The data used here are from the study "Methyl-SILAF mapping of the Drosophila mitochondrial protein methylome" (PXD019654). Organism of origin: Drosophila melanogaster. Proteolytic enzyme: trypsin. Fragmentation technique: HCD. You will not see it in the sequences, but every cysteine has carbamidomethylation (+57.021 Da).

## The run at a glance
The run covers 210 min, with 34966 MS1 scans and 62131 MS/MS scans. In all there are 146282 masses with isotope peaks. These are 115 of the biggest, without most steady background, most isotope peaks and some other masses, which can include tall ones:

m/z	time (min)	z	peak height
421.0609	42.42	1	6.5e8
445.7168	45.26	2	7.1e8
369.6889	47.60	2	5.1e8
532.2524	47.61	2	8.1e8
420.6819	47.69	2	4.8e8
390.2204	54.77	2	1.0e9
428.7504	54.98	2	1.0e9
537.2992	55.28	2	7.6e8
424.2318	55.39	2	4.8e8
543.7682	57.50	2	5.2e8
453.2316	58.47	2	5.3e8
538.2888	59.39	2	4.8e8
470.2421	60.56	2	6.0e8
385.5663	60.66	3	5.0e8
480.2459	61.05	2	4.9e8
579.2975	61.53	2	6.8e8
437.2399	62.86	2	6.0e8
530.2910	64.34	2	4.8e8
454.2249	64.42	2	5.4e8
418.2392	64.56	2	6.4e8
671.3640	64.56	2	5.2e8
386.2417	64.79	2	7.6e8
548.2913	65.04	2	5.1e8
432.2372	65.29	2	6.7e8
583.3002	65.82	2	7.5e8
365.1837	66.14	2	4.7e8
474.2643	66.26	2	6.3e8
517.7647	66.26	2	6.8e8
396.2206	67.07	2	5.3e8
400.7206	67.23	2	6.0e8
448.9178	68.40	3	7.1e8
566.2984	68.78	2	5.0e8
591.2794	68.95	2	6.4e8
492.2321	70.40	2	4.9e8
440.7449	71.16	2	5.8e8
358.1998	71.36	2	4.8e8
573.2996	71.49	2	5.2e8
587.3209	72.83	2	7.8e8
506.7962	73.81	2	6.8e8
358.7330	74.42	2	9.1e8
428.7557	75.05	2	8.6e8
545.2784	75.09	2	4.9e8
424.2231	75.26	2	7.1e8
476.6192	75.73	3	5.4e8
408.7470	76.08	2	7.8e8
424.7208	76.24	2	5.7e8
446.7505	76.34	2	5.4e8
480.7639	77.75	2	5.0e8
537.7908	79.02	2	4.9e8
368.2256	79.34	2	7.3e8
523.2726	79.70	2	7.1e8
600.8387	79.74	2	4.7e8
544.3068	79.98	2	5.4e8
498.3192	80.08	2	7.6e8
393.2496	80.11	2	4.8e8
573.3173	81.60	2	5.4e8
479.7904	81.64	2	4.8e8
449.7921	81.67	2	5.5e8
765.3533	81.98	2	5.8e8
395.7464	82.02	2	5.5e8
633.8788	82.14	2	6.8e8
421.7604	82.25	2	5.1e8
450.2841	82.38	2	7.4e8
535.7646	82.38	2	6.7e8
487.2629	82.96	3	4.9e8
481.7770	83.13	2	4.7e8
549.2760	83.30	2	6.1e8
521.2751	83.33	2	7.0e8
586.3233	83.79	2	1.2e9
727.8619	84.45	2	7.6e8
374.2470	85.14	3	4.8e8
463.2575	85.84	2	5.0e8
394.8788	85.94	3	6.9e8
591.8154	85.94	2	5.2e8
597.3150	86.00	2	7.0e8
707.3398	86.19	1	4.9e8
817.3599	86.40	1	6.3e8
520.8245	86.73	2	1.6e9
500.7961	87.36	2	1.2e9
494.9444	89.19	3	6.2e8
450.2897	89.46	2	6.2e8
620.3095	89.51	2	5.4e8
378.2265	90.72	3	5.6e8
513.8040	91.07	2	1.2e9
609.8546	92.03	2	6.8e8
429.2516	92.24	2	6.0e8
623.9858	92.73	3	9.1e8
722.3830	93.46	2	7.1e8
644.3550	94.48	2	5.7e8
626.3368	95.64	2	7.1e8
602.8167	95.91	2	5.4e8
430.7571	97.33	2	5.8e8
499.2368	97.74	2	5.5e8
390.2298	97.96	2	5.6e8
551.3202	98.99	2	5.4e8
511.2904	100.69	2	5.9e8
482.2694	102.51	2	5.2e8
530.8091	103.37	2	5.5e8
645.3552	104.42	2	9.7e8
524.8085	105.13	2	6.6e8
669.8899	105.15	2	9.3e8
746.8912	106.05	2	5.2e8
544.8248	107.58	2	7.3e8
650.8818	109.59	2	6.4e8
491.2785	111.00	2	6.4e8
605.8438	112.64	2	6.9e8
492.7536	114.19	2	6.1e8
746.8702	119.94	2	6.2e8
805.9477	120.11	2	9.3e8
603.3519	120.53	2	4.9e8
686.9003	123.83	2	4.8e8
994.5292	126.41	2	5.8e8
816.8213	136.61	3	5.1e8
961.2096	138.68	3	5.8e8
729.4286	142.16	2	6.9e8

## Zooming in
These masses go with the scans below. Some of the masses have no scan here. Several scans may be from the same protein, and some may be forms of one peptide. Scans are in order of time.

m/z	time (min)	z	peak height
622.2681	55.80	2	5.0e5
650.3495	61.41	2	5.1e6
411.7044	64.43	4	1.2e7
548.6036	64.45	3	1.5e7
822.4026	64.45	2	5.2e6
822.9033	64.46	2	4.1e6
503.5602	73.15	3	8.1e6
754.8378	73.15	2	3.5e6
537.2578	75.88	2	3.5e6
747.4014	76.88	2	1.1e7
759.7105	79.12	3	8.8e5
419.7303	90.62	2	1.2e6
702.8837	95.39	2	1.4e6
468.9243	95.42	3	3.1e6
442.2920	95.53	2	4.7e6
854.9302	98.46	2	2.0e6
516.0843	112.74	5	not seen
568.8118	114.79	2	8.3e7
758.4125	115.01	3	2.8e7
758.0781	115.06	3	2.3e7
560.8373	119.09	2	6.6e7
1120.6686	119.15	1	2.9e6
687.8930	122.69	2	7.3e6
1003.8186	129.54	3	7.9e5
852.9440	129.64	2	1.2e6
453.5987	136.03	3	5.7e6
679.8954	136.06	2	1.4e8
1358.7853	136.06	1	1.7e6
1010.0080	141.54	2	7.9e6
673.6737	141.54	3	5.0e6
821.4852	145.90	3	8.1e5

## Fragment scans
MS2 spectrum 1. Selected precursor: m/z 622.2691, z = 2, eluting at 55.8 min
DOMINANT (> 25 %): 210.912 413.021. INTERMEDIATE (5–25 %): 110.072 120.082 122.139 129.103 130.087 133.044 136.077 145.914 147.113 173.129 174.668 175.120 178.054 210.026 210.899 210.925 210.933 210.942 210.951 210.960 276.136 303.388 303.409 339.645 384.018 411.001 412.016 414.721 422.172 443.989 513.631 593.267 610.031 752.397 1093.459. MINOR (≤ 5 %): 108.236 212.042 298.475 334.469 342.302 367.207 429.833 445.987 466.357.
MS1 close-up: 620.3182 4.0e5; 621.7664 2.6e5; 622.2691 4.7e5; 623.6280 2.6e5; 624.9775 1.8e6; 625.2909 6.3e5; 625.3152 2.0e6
Best hit: no peptide assigned

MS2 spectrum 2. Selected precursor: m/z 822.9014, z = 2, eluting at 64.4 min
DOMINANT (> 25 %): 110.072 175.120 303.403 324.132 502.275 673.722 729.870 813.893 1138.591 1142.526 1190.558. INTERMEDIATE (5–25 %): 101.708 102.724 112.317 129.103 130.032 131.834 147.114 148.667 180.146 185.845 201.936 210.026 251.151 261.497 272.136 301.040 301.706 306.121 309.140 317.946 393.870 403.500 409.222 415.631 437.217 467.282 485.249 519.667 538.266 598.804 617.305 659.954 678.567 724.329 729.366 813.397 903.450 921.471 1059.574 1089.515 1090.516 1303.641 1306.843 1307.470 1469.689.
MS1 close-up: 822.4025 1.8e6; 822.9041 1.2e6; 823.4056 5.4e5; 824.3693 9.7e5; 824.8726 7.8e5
Best hit: GEHLTGEFRDNVNR via the M+1 peak
Estimated confidence: 0.99
Source protein: GH16740p (GstT4, Q8MRM0)
Annotation: [(110.072, "H immonium"), (175.120, "y1"), (251.151, "internal HL"), (272.136, "y2-NH3"), (306.121, "b3-H2O"), (324.132, "b3"), (409.222, "a4"), (437.217, "b4"), (485.249, "y4-NH3"), (502.275, "y4"), (538.266, "b5"), (617.305, "y5"), (724.329, "b7"), (729.366, "y12²⁺"), (729.870, "y12²⁺ M+1"), (813.397, "prec-H2O²⁺"), (813.893, "prec-NH3²⁺"), (903.450, "y7-NH3"), (1089.515, "y9-NH3"), (1090.516, "y9-NH3 M+1"), (1142.526, "b10"), (1190.558, "y10-NH3"), (1303.641, "y11-NH3"), (1469.689, "b13")]

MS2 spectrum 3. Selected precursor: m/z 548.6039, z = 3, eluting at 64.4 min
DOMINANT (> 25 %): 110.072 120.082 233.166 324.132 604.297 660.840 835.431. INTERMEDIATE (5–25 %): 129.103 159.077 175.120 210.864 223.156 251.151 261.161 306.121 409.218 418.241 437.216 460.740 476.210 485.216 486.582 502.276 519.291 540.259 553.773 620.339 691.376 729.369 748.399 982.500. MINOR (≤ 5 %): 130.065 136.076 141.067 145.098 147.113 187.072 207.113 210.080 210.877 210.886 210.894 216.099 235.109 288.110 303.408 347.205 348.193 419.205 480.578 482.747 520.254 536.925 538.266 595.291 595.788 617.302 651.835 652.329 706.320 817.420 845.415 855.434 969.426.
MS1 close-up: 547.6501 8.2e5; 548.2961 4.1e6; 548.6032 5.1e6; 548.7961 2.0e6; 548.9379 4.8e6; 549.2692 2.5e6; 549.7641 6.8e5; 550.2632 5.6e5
Best hit: GEHLTGEFRDNVNR
Estimated confidence: 0.99
Source protein: GH16740p (GstT4, Q8MRM0)
Annotation: [(110.072, "H immonium"), (120.082, "F immonium"), (159.077, "a2"), (175.120, "y1"), (187.072, "b2"), (223.156, "internal HL-CO"), (251.151, "internal HL"), (306.121, "b3-H2O"), (324.132, "b3"), (409.218, "a4"), (419.205, "b4-H2O"), (437.216, "b4"), (460.740, "y7²⁺"), (486.582, "y12³⁺"), (502.276, "y4"), (520.254, "b5-H2O"), (538.266, "b5"), (553.773, "y9²⁺"), (595.291, "b6"), (595.788, "y10-NH3²⁺"), (604.297, "y10²⁺"), (617.302, "y5"), (651.835, "y11-H2O²⁺"), (652.329, "y11-NH3²⁺"), (660.840, "y11²⁺"), (706.320, "b7-H2O"), (729.369, "y12²⁺")]

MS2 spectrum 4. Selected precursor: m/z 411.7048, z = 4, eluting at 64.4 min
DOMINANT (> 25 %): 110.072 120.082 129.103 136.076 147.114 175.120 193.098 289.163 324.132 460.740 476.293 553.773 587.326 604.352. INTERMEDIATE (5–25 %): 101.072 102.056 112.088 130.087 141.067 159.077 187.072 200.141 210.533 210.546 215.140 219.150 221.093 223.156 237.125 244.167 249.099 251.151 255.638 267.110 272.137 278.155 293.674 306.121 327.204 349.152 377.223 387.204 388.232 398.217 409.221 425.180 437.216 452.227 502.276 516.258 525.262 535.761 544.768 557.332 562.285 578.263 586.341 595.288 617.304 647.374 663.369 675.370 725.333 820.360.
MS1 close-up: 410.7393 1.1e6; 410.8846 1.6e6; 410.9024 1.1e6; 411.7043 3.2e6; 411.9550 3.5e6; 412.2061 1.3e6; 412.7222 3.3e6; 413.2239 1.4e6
The same neutral mass as scan 3, in a different charge state and at about the same time. Recurring here: scan 3's b3, b4, b6, y1, y4, y5, y7²⁺ and y9²⁺.
Best hit: GEHLTGEFRDNVNR
Estimated confidence: 0.99
Source protein: GH16740p (GstT4, Q8MRM0)
Annotation: [(102.056, "E immonium"), (110.072, "H immonium"), (112.088, "R-NH3 immonium"), (120.082, "F immonium"), (159.077, "a2"), (175.120, "y1"), (187.072, "b2"), (272.137, "y2-NH3"), (289.163, "y2"), (306.121, "b3-H2O"), (324.132, "b3"), (387.204, "y6²⁺"), (388.232, "y3"), (409.221, "a4"), (437.216, "b4"), (452.227, "y7-NH3²⁺"), (460.740, "y7²⁺"), (502.276, "y4"), (516.258, "y8-H2O²⁺"), (525.262, "y8²⁺"), (544.768, "y9-H2O²⁺"), (553.773, "y9²⁺"), (595.288, "b6"), (617.304, "y5")]

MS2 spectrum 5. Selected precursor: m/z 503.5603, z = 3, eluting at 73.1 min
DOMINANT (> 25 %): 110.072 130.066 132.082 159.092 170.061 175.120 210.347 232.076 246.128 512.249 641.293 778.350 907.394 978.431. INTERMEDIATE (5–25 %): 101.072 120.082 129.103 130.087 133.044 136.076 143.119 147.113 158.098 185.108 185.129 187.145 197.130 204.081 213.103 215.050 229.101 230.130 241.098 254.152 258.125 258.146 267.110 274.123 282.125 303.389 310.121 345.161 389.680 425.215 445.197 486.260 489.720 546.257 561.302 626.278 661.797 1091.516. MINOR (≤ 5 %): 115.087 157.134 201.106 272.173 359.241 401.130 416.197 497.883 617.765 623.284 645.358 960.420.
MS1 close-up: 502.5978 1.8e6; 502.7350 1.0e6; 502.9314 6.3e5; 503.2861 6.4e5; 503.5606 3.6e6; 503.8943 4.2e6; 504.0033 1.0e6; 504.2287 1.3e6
Best hit: WACIAEHESSYR
Estimated confidence: 0.99
Source protein: Lysozyme E (LysE, P37159) (or a close relative)
Annotation: [(110.072, "H immonium"), (133.044, "C(cam) immonium"), (136.076, "Y immonium"), (157.134, "internal IA-CO"), (159.092, "W immonium"), (175.120, "y1"), (185.129, "internal IA"), (204.081, "internal AC-CO"), (230.130, "a2"), (232.076, "internal AC"), (246.128, "internal CI-CO"), (258.125, "b2"), (267.110, "internal EH"), (274.123, "internal CI"), (345.161, "internal ACI"), (389.680, "y6²⁺"), (416.197, "internal ACIA"), (425.215, "y3"), (445.197, "y7-H2O²⁺"), (489.720, "y8²⁺"), (497.883, "prec-NH3³⁺"), (512.249, "y4"), (546.257, "y9²⁺"), (617.765, "y10-NH3²⁺"), (623.284, "y5-H2O"), (626.278, "y10²⁺"), (641.293, "y5"), (661.797, "y11²⁺"), (778.350, "y6"), (907.394, "y7"), (960.420, "y8-H2O"), (978.431, "y8"), (1091.516, "y9")]

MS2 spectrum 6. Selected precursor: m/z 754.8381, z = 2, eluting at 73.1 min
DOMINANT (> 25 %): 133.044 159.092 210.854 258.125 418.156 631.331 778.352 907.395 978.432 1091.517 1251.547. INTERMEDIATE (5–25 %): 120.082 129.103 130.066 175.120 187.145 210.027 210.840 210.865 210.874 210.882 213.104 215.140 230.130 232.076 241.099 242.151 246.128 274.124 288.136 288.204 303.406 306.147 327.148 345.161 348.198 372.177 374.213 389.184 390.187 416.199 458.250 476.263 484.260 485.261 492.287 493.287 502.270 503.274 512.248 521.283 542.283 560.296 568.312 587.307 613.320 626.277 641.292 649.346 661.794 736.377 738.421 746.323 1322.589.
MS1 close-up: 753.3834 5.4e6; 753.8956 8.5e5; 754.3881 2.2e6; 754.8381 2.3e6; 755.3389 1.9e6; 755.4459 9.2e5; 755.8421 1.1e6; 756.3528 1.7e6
Same neutral mass as scan 5, at another charge and at about the same time. Recurring here: scan 5's y4, y5, y6, y7, y8, y9, y10²⁺ and y11²⁺.
Best hit: WACIAEHESSYR
Estimated confidence: 0.99
Source protein: Lysozyme E (LysE, P37159) (or a close relative)
Annotation: [(133.044, "C(cam) immonium"), (159.092, "W immonium"), (175.120, "y1"), (230.130, "a2"), (232.076, "internal AC"), (246.128, "internal CI-CO"), (258.125, "b2"), (274.124, "internal CI"), (345.161, "internal ACI"), (416.199, "internal ACIA"), (418.156, "b3"), (512.248, "y4"), (626.277, "y10²⁺"), (641.292, "y5"), (661.794, "y11²⁺"), (746.323, "prec-NH3²⁺"), (778.352, "y6"), (907.395, "y7"), (978.432, "y8"), (1091.517, "y9"), (1251.547, "y10"), (1322.589, "y11")]

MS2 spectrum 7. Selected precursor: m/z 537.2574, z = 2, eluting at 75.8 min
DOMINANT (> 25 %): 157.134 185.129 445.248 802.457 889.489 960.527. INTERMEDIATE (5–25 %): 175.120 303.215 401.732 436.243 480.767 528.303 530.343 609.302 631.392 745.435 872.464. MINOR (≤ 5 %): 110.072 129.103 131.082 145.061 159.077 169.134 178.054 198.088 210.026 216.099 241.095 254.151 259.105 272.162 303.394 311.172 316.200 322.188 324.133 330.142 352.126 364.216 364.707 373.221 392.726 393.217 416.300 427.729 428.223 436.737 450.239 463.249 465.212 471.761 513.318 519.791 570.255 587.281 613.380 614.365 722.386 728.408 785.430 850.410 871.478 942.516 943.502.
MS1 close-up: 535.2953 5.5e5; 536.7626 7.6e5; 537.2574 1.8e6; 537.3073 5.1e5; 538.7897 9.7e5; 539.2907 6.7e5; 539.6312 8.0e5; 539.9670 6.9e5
Best hit: no peptide assigned

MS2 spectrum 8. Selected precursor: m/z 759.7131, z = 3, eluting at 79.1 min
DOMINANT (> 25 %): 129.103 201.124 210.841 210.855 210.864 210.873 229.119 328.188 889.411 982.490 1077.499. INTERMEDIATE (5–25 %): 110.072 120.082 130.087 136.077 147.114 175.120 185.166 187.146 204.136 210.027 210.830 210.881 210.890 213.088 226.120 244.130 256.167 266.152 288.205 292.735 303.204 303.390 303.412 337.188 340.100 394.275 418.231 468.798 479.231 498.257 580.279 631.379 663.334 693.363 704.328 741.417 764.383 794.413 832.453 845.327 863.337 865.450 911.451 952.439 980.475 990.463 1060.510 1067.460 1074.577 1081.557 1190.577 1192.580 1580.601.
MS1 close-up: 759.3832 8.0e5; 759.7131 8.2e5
Best hit: no confident match

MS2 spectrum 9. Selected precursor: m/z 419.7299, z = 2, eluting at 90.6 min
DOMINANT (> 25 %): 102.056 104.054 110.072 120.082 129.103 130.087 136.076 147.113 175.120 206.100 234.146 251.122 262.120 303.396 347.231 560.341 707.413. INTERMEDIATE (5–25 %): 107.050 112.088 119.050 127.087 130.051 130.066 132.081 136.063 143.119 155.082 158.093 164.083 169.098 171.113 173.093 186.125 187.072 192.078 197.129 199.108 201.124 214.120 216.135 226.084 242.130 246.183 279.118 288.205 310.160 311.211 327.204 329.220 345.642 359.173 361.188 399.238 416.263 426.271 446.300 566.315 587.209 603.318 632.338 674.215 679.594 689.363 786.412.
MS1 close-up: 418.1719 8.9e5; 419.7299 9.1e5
Best hit: MFNVLSK
Estimated confidence: 0.99
Source protein: RE52038p (Ugt37B1, Q9VMG1)
Annotation: [(104.054, "M immonium"), (120.082, "F immonium"), (129.103, "y1-H2O"), (130.087, "y1-NH3"), (147.113, "y1"), (216.135, "y2-H2O"), (234.146, "y2"), (251.122, "a2"), (279.118, "b2"), (327.204, "internal NVL"), (329.220, "y3-H2O"), (347.231, "y3"), (361.188, "internal FNV"), (446.300, "y4"), (560.341, "y5"), (707.413, "y6")]
Looks chimeric with: SKIPFNVTPGSEQIR, 4+, precursor 418.98. Ions: y1 175.120, y2 288.205, y3 416.263, b4 426.271, y5 632.338, y6 689.363, y7 786.412

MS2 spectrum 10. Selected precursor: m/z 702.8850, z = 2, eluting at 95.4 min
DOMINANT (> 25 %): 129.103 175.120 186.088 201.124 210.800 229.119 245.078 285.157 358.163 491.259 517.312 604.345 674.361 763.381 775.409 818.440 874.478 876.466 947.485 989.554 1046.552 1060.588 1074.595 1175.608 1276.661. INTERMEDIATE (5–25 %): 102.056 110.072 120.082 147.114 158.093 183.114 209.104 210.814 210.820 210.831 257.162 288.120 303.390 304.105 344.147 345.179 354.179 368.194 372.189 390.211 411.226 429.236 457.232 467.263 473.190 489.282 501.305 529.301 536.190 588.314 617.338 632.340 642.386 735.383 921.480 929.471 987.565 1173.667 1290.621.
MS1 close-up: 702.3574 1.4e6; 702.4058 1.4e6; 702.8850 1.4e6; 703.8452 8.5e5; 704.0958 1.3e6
Best hit: KTDALLMDTLQR
Estimated confidence: 0.99
Source protein: Tetraspanin (Tsp42Ed, Q7JWV7)
Annotation: [(158.093, "y1-NH3"), (175.120, "y1"), (288.120, "internal TDA"), (345.179, "b3"), (501.305, "a5"), (517.312, "y4"), (529.301, "b5"), (588.314, "y10²⁺"), (632.340, "y5"), (642.386, "b6"), (763.381, "y6"), (876.466, "y7"), (989.554, "y8"), (1060.588, "y9"), (1175.608, "y10"), (1276.661, "y11")]
Looks chimeric with: LDEVEDVLTTNR, 2+, precursor 702.36. Ions: b2 229.119, b3 358.163, y3 390.211, b4 457.232, y4 491.259, y5 604.345, y7 818.440, y8 947.485, y9 1046.552, y11 1290.621

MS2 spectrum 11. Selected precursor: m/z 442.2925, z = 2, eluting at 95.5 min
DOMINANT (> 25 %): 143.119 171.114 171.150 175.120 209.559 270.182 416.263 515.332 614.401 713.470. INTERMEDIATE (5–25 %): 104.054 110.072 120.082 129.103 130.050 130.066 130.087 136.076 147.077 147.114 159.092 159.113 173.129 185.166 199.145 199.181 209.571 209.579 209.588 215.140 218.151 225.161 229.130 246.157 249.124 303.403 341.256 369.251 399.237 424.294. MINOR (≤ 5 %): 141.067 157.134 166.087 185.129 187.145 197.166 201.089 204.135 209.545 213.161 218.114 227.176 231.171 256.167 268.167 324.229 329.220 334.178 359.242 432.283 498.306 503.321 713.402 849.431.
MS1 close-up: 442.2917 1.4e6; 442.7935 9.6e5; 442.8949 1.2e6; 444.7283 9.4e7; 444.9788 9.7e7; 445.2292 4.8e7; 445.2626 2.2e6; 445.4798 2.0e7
Best hit: GLVVVGLAR
Estimated confidence: 0.99
Source protein: RH17287p (Dmel\CG9360, Q9VYU9)
Annotation: [(143.119, "a2"), (157.134, "internal LA-CO"), (171.114, "b2"), (171.150, "internal VV-CO"), (175.120, "y1"), (185.129, "internal LA"), (185.166, "internal LV-CO"), (199.145, "internal VV"), (213.161, "internal LV"), (229.130, "y2-NH3"), (246.157, "y2"), (256.167, "internal VVG"), (270.182, "b3"), (341.256, "a4"), (359.242, "y3"), (369.251, "b4"), (399.237, "y4-NH3"), (416.263, "y4"), (498.306, "y5-NH3"), (515.332, "y5"), (614.401, "y6"), (713.470, "y7")]

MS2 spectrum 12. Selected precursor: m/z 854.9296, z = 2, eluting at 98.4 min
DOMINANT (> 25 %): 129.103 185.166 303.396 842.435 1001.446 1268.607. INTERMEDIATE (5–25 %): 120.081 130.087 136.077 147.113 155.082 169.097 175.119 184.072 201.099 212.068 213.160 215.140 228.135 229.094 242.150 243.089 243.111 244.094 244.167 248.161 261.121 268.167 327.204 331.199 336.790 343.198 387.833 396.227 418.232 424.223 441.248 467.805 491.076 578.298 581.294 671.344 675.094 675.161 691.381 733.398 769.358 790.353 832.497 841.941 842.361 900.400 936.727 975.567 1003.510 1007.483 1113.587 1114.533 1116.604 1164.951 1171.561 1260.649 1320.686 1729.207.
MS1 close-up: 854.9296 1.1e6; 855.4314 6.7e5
Best hit: VINNPGITMGMYSPSK
Estimated confidence: 0.99
Source protein: RH17287p (Dmel\CG9360, Q9VYU9)
Annotation: [(129.103, "y1-H2O"), (130.087, "y1-NH3"), (136.077, "Y immonium"), (147.113, "y1"), (185.166, "a2"), (213.160, "b2"), (268.167, "internal PGI"), (327.204, "b3"), (331.199, "y3"), (418.232, "y4"), (424.223, "b4-NH3"), (441.248, "b4"), (578.298, "b6-NH3"), (581.294, "y5"), (691.381, "b7-NH3"), (769.358, "y7"), (900.400, "y8"), (1001.446, "y9"), (1114.533, "y10"), (1171.561, "y11"), (1268.607, "y12")]

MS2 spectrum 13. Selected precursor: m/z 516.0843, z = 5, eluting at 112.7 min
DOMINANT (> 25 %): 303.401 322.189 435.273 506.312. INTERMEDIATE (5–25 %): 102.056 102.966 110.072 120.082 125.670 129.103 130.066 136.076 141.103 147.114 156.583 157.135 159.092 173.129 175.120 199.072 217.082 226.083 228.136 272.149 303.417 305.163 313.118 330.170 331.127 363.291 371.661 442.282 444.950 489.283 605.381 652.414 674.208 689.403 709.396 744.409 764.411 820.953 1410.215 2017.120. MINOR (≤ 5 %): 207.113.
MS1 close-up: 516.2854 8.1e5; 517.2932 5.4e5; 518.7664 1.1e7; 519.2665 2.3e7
Best hit: FRKLPAITDHGYQLSENVAIFR via the M+1 peak
Estimated confidence: 0.90
Source protein: GH16740p (GstT4, Q8MRM0)
Annotation: [(102.056, "E immonium"), (110.072, "H immonium"), (120.082, "F immonium"), (136.076, "Y immonium"), (175.120, "y1"), (199.072, "internal TD-H2O"), (217.082, "internal TD"), (305.163, "y2-NH3"), (313.118, "internal SEN-H2O"), (322.189, "y2"), (330.170, "internal ITD"), (331.127, "internal SEN"), (435.273, "y3"), (489.283, "y4-NH3"), (506.312, "y4"), (605.381, "y5"), (764.411, "b13²⁺"), (820.953, "b14²⁺")]

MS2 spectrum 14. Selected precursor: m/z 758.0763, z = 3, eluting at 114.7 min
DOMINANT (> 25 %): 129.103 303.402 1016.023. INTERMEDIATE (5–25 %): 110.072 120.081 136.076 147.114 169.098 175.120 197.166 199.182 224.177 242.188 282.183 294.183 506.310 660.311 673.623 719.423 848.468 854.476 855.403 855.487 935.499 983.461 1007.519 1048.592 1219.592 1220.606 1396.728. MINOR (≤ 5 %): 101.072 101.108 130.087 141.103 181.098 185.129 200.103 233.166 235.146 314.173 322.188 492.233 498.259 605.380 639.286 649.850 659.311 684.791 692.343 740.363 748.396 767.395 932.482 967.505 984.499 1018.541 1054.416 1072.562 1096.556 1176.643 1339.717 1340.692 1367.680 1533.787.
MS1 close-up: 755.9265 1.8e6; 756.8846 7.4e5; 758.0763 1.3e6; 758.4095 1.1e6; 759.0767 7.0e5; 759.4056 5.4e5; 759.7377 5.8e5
Best hit: KLPAITDHGYQLSENVAIFR
Estimated confidence: 0.99
Source protein: GH16740p (GstT4, Q8MRM0)
Annotation: [(101.072, "Q immonium"), (101.108, "a1"), (110.072, "H immonium"), (120.081, "F immonium"), (136.076, "Y immonium"), (175.120, "y1"), (224.177, "b2-H2O"), (242.188, "b2"), (282.183, "internal LPA"), (322.188, "y2"), (498.259, "internal PAITD"), (506.310, "y4"), (605.380, "y5"), (719.423, "y6"), (767.395, "y13²⁺"), (848.468, "y7"), (935.499, "y8"), (967.505, "y17²⁺"), (1007.519, "y18-NH3²⁺"), (1016.023, "y18²⁺"), (1048.592, "y9"), (1072.562, "y19²⁺"), (1176.643, "y10"), (1339.717, "y11"), (1396.728, "y12"), (1533.787, "y13")]

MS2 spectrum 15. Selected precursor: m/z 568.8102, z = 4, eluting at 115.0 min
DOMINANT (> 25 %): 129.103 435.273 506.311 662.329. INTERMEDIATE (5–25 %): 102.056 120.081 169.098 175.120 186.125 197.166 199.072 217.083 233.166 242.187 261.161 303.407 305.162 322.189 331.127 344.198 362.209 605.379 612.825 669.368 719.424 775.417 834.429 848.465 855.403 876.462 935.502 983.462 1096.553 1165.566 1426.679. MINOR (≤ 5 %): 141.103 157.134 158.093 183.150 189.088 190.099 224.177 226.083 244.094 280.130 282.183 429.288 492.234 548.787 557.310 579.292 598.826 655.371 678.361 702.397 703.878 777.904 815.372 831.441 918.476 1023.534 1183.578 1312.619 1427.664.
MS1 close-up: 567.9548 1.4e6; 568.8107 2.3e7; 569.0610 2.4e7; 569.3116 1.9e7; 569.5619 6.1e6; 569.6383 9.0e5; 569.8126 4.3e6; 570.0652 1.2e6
The same neutral mass as scan 14, at another charge and at about the same time. Recurring here: that scan's b2, y1, y2, y4, y5, y6, y7 and y8.
Best hit: KLPAITDHGYQLSENVAIFR
Estimated confidence: 0.99
Source protein: GH16740p (GstT4, Q8MRM0)
Annotation: [(102.056, "E immonium"), (120.081, "F immonium"), (141.103, "internal PA-CO"), (158.093, "y1-NH3"), (169.098, "internal PA"), (175.120, "y1"), (189.088, "internal TD-CO"), (199.072, "internal TD-H2O"), (217.083, "internal TD"), (224.177, "b2-H2O"), (226.083, "internal EN-H2O"), (242.187, "b2"), (244.094, "internal EN"), (282.183, "internal LPA"), (305.162, "y2-NH3"), (322.189, "y2"), (331.127, "internal SEN"), (435.273, "y3"), (506.311, "y4"), (605.379, "y5"), (612.825, "b11²⁺"), (669.368, "b12²⁺"), (702.397, "y6-NH3"), (703.878, "b13-H2O²⁺"), (719.424, "y6"), (831.441, "y7-NH3"), (834.429, "b15²⁺"), (848.465, "y7"), (918.476, "y8-NH3"), (935.502, "y8")]
Looks chimeric with: IFTLPENFR, 2+, precursor 568.81. Ions: b2 261.161, b3 362.209, y5 662.329, y6 775.417, y7 876.462, y8 1023.534

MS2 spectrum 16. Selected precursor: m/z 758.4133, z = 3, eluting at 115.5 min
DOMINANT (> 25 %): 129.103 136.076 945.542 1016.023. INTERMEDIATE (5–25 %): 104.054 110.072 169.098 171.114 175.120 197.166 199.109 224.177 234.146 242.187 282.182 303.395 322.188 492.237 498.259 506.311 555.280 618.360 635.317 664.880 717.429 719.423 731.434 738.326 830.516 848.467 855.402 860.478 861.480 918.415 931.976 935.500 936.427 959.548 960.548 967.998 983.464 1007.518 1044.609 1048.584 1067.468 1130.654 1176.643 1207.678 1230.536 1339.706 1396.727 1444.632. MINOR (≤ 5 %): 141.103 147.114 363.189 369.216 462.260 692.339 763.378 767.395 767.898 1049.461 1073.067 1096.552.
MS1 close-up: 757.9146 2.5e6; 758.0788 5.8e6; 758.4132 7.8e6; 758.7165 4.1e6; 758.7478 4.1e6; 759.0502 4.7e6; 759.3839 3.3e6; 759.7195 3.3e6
Best hit: KLPAITDHGYQLSENVAIFR via the M+1 peak
Estimated confidence: 0.99
Source protein: GH16740p (GstT4, Q8MRM0)
Annotation: [(110.072, "H immonium"), (136.076, "Y immonium"), (175.120, "y1"), (224.177, "b2-H2O"), (242.187, "b2"), (282.182, "internal LPA"), (322.188, "y2"), (498.259, "internal PAITD"), (506.311, "y4"), (635.317, "internal PAITDH"), (719.423, "y6"), (767.395, "y13²⁺"), (767.898, "y13²⁺ M+1"), (848.467, "y7"), (931.976, "y16²⁺"), (935.500, "y8"), (1007.518, "y18-NH3²⁺"), (1016.023, "y18²⁺"), (1048.584, "y9"), (1176.643, "y10"), (1339.706, "y11"), (1396.727, "y12")]

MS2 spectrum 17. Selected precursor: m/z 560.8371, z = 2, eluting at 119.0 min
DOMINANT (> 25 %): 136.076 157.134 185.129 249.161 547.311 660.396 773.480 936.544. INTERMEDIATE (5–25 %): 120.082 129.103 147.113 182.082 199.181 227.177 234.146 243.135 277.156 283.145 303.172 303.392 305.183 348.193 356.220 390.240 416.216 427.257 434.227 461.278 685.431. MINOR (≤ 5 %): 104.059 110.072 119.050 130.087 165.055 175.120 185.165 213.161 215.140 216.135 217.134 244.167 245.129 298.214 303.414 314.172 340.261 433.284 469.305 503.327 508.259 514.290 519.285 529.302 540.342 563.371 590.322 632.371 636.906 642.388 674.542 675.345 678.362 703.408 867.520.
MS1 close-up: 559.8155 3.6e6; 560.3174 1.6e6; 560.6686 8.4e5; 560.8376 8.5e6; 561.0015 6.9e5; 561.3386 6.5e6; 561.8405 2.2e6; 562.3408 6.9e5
Best hit: ALYILLEASK
Estimated confidence: 0.99
Source protein: GH16740p (GstT4, Q8MRM0)
Annotation: [(129.103, "y1-H2O"), (130.087, "y1-NH3"), (136.076, "Y immonium"), (147.113, "y1"), (157.134, "a2"), (185.129, "b2"), (199.181, "internal IL-CO"), (215.140, "internal LE-CO"), (216.135, "y2-H2O"), (227.177, "internal IL"), (234.146, "y2"), (243.135, "internal LE"), (249.161, "internal LY-CO"), (277.156, "internal LY"), (305.183, "y3"), (314.172, "internal LEA"), (340.261, "internal ILL"), (348.193, "b3"), (356.220, "internal LLE"), (390.240, "internal LYI"), (416.216, "y4-H2O"), (427.257, "internal LLEA"), (433.284, "a4"), (434.227, "y4"), (461.278, "b4"), (469.305, "internal ILLE"), (503.327, "internal LYIL"), (529.302, "y5-H2O"), (547.311, "y5"), (642.388, "y6-H2O"), (660.396, "y6"), (773.480, "y7"), (936.544, "y8")]

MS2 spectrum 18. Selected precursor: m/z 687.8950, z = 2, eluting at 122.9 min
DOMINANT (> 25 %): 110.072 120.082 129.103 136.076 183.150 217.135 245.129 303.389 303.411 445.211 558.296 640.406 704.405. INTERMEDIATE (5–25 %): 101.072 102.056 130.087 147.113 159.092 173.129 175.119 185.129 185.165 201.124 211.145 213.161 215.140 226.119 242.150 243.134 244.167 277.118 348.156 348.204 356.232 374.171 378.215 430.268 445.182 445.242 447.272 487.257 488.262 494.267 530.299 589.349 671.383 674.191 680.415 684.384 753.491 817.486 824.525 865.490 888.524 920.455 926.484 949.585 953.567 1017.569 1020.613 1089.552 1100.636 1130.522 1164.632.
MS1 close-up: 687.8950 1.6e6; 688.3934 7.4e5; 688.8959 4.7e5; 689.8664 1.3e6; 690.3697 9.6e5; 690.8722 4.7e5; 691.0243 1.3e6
Best hit: IPFEAIPISM(ox)LK
Estimated confidence: 0.99
Source protein: GH16740p (GstT4, Q8MRM0)
Annotation: [(102.056, "E immonium"), (120.082, "F immonium"), (129.103, "y1-H2O"), (130.087, "y1-NH3"), (147.113, "y1"), (183.150, "a2"), (211.145, "b2"), (348.156, "internal FEA"), (374.171, "internal PFE"), (430.268, "y4-CH4SO"), (445.211, "internal PFEA"), (487.257, "b4"), (494.267, "y4"), (530.299, "a5"), (558.296, "b5"), (640.406, "y6-CH4SO"), (671.383, "b6"), (704.405, "y6"), (753.491, "y7-CH4SO"), (817.486, "y7"), (824.525, "y8-CH4SO"), (888.524, "y8"), (953.567, "y9-CH4SO"), (1017.569, "y9"), (1100.636, "y10-CH4SO"), (1164.632, "y10")]

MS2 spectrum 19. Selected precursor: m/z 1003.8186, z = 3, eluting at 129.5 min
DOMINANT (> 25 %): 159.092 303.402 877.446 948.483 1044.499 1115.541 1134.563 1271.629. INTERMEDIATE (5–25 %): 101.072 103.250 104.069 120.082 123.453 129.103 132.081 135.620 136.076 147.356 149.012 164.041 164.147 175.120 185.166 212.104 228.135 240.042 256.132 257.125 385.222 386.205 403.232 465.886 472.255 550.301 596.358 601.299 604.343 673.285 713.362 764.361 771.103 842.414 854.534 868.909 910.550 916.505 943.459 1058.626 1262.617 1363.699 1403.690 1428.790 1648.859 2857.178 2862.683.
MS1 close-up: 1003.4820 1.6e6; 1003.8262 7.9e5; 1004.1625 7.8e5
Best hit: SRIDEYLAWQQTNM(ox)GVATTDYFQQK
Estimated confidence: 0.90
Source protein: a variant or close relative of GH16740p (GstT4, Q8MRM0)
Annotation: [(101.072, "Q immonium"), (120.082, "F immonium"), (129.103, "y1-H2O"), (136.076, "Y immonium"), (159.092, "W immonium"), (228.135, "internal GVA"), (385.222, "y3-H2O"), (386.205, "y3-NH3"), (403.232, "y3"), (472.255, "b4"), (550.301, "y4"), (601.299, "b5"), (713.362, "y5"), (764.361, "b6"), (877.446, "b7"), (948.483, "b8"), (1134.563, "b9"), (1262.617, "b10")]

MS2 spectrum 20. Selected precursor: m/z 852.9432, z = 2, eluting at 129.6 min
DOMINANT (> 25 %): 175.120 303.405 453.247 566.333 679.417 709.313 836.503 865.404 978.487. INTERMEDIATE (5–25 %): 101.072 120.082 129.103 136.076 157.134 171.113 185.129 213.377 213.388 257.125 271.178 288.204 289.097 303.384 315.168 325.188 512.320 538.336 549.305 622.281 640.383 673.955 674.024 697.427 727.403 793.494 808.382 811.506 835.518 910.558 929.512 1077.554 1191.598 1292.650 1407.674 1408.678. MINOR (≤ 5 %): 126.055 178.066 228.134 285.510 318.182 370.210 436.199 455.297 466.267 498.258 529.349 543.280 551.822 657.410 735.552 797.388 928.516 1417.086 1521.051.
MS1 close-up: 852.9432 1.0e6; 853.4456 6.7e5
Best hit: AILDTNVLGVSWCTR
Estimated confidence: 0.99
Source protein: RH17287p (Dmel\CG9360, Q9VYU9)
Annotation: [(157.134, "a2"), (175.120, "y1"), (185.129, "b2"), (315.168, "internal TNV"), (436.199, "y3"), (622.281, "y4"), (709.313, "y5"), (727.403, "b7"), (808.382, "y6"), (865.404, "y7"), (978.487, "y8"), (1077.554, "y9"), (1191.598, "y10"), (1292.650, "y11"), (1407.674, "y12"), (1408.678, "y12 M+1")]

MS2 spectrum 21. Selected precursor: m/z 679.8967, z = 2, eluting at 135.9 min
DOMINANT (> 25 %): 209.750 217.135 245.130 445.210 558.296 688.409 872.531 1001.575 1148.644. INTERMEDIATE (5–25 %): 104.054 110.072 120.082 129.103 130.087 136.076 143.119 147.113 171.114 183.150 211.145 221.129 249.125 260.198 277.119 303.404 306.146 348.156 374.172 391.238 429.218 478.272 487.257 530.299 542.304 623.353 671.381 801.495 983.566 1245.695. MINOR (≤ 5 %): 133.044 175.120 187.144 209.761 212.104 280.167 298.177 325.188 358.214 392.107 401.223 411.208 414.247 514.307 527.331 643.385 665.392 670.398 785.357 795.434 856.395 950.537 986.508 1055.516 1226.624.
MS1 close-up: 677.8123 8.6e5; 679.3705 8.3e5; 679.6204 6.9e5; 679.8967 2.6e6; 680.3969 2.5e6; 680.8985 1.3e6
Relative to scan 18, this peptide measures about 16.00 Da lighter. Shared peaks include that scan's b2, b4, b5, b6 and y1. Shifted by that mass: scan 18's y4 to 478.272, y6 to 688.409, y7 to 801.495, y8 to 872.531, y9 to 1001.575.
Best hit: IPFEAIPISMLK
Estimated confidence: 0.99
Source protein: GH16740p (GstT4, Q8MRM0)
Annotation: [(104.054, "M immonium"), (120.082, "F immonium"), (129.103, "y1-H2O"), (130.087, "y1-NH3"), (147.113, "y1"), (183.150, "a2"), (211.145, "b2"), (217.135, "internal PF-CO"), (245.130, "internal PF"), (249.125, "internal FE-CO"), (260.198, "y2"), (277.119, "internal FE"), (280.167, "internal PIS-H2O"), (298.177, "internal PIS"), (348.156, "internal FEA"), (358.214, "b3"), (374.172, "internal PFE"), (391.238, "y3"), (429.218, "internal PISM"), (445.210, "internal PFEA"), (478.272, "y4"), (487.257, "b4"), (530.299, "a5"), (542.304, "internal PISML"), (558.296, "b5"), (623.353, "y11²⁺"), (643.385, "a6"), (670.398, "y6-H2O"), (671.381, "b6"), (688.409, "y6"), (801.495, "y7"), (872.531, "y8"), (950.537, "b9-H2O"), (983.566, "y9-H2O"), (1001.575, "y9"), (1148.644, "y10"), (1245.695, "y11")]

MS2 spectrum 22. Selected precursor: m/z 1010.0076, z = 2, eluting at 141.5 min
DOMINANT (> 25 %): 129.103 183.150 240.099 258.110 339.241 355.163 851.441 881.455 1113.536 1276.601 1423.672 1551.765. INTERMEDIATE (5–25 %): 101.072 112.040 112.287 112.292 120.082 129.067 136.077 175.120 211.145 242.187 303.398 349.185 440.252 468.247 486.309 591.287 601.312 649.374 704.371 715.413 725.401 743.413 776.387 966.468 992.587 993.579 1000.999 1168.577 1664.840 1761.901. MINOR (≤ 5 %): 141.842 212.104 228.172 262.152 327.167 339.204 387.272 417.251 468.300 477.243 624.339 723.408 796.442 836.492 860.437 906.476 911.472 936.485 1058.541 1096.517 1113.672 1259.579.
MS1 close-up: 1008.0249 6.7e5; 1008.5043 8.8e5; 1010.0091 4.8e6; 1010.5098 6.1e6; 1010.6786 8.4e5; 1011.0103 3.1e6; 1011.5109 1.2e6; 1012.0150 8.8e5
Best hit: (ac)-SQPLKFYFDFLNQSSR
Estimated confidence: 0.99
Source protein: GH16740p (GstT4, Q8MRM0)
Annotation: [(101.072, "Q immonium"), (120.082, "F immonium"), (136.077, "Y immonium"), (175.120, "y1"), (183.150, "internal PL-CO"), (211.145, "internal PL"), (240.099, "b2-H2O"), (242.187, "internal LK"), (258.110, "b2"), (262.152, "y2"), (327.167, "a3"), (339.204, "internal QPL"), (339.241, "internal PLK"), (349.185, "y3"), (355.163, "b3"), (440.252, "a4"), (468.247, "b4"), (477.243, "y4"), (486.309, "internal PLKF"), (591.287, "y5"), (649.374, "internal PLKFY"), (704.371, "y6"), (715.413, "a6"), (725.401, "b6-H2O"), (743.413, "b6"), (776.387, "y12²⁺"), (796.442, "internal PLKFYF"), (851.441, "y7"), (881.455, "y14²⁺"), (906.476, "b7"), (936.485, "y15-H2O²⁺"), (966.468, "y8"), (1000.999, "prec-H2O²⁺"), (1096.517, "y9-NH3"), (1113.536, "y9"), (1168.577, "b9"), (1259.579, "y10-NH3"), (1276.601, "y10"), (1423.672, "y11"), (1551.765, "y12"), (1664.840, "y13"), (1761.901, "y14")]

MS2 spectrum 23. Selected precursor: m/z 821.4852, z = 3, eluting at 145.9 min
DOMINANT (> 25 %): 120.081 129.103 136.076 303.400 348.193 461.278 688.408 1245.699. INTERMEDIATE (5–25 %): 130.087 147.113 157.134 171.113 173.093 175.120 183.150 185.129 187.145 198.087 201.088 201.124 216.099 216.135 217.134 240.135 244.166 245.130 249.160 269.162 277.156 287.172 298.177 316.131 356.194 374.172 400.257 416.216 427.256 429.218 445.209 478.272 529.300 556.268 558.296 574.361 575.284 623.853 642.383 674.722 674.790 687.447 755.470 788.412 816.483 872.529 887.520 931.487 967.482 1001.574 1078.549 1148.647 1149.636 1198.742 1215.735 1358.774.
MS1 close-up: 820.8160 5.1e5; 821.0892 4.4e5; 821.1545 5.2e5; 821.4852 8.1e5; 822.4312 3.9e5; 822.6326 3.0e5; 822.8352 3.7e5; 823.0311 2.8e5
Best hit: ALYILLEASKIPFEAIPISMLK via the M+2 peak
Estimated confidence: 0.99
Source protein: GH16740p (GstT4, Q8MRM0)
Annotation: [(120.081, "F immonium"), (129.103, "y1-H2O"), (130.087, "y1-NH3"), (136.076, "Y immonium"), (147.113, "y1"), (157.134, "a2"), (173.093, "internal EA-CO"), (185.129, "b2"), (201.088, "internal EA"), (201.124, "internal IS"), (216.135, "internal SK"), (217.134, "internal PF-CO"), (245.130, "internal PF"), (249.160, "internal LY-CO"), (277.156, "internal LY"), (287.172, "y5-H2O²⁺"), (298.177, "internal PIS"), (348.193, "b3"), (374.172, "internal PFE"), (400.257, "internal ASKI"), (416.216, "internal EASK"), (427.256, "internal LLEA"), (429.218, "internal PISM"), (445.209, "internal PFEA"), (461.278, "b4"), (478.272, "y4"), (558.296, "internal PFEAI"), (574.361, "b5"), (687.447, "b6"), (688.408, "y6"), (816.483, "b7"), (872.529, "y8"), (887.520, "b8"), (1001.574, "y9"), (1148.647, "y10"), (1215.735, "b11"), (1245.699, "y11"), (1358.774, "y12")]

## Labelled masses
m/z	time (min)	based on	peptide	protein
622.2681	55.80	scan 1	not assigned	-
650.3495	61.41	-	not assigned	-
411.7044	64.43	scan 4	GEHLTGEFRDNVNR	GstT4
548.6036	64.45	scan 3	GEHLTGEFRDNVNR	GstT4
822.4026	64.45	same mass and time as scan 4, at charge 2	GEHLTGEFRDNVNR	GstT4
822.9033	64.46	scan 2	GEHLTGEFRDNVNR via the M+1 peak	GstT4
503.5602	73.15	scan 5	WACIAEHESSYR	LysE (or a close relative)
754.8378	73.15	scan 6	WACIAEHESSYR	LysE (or a close relative)
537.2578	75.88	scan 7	not assigned	-
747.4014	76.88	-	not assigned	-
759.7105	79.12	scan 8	not assigned	-
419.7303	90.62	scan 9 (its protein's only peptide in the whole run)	MFNVLSK	Ugt37B1 (rests on one peptide)
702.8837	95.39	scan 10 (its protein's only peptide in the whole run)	KTDALLMDTLQR	Tsp42Ed (rests on one peptide)
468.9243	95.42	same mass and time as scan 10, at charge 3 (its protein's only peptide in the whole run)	KTDALLMDTLQR	Tsp42Ed (rests on one peptide)
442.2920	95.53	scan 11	GLVVVGLAR	RH17287p (Q9VYU9)
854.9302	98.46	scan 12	VINNPGITMGMYSPSK	RH17287p (Q9VYU9)
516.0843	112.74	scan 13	FRKLPAITDHGYQLSENVAIFR via the M+1 peak	GstT4
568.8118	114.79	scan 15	KLPAITDHGYQLSENVAIFR	GstT4
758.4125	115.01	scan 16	KLPAITDHGYQLSENVAIFR via the M+1 peak	GstT4
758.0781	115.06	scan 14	KLPAITDHGYQLSENVAIFR	GstT4
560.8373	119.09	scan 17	ALYILLEASK	GstT4
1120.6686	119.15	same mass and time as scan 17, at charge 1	ALYILLEASK	GstT4
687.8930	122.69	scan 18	IPFEAIPISM(ox)LK	GstT4
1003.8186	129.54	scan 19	SRIDEYLAWQQTNM(ox)GVATTDYFQQK	a variant or close relative of GstT4
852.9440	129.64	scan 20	AILDTNVLGVSWCTR	RH17287p (Q9VYU9)
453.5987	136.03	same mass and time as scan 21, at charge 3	IPFEAIPISMLK	GstT4
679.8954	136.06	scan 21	IPFEAIPISMLK	GstT4
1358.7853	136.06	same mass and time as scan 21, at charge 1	IPFEAIPISMLK	GstT4
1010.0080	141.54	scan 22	(ac)-SQPLKFYFDFLNQSSR	GstT4
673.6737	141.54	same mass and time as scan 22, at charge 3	(ac)-SQPLKFYFDFLNQSSR	GstT4
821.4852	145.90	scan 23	ALYILLEASKIPFEAIPISMLK via the M+2 peak	GstT4

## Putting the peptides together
- Scans 2, 3, 4, 13, 14, 15, 16, 17, 18, 19, 21, 22 and 23: 8 peptides of GH16740p (GstT4, Q8MRM0) or of its close relatives.
- Scans 11, 12 and 20: 3 peptides of RH17287p (Dmel\CG9360, Q9VYU9). These scans cover residues 30-38, 112-126 and 153-168 of its 251 residues.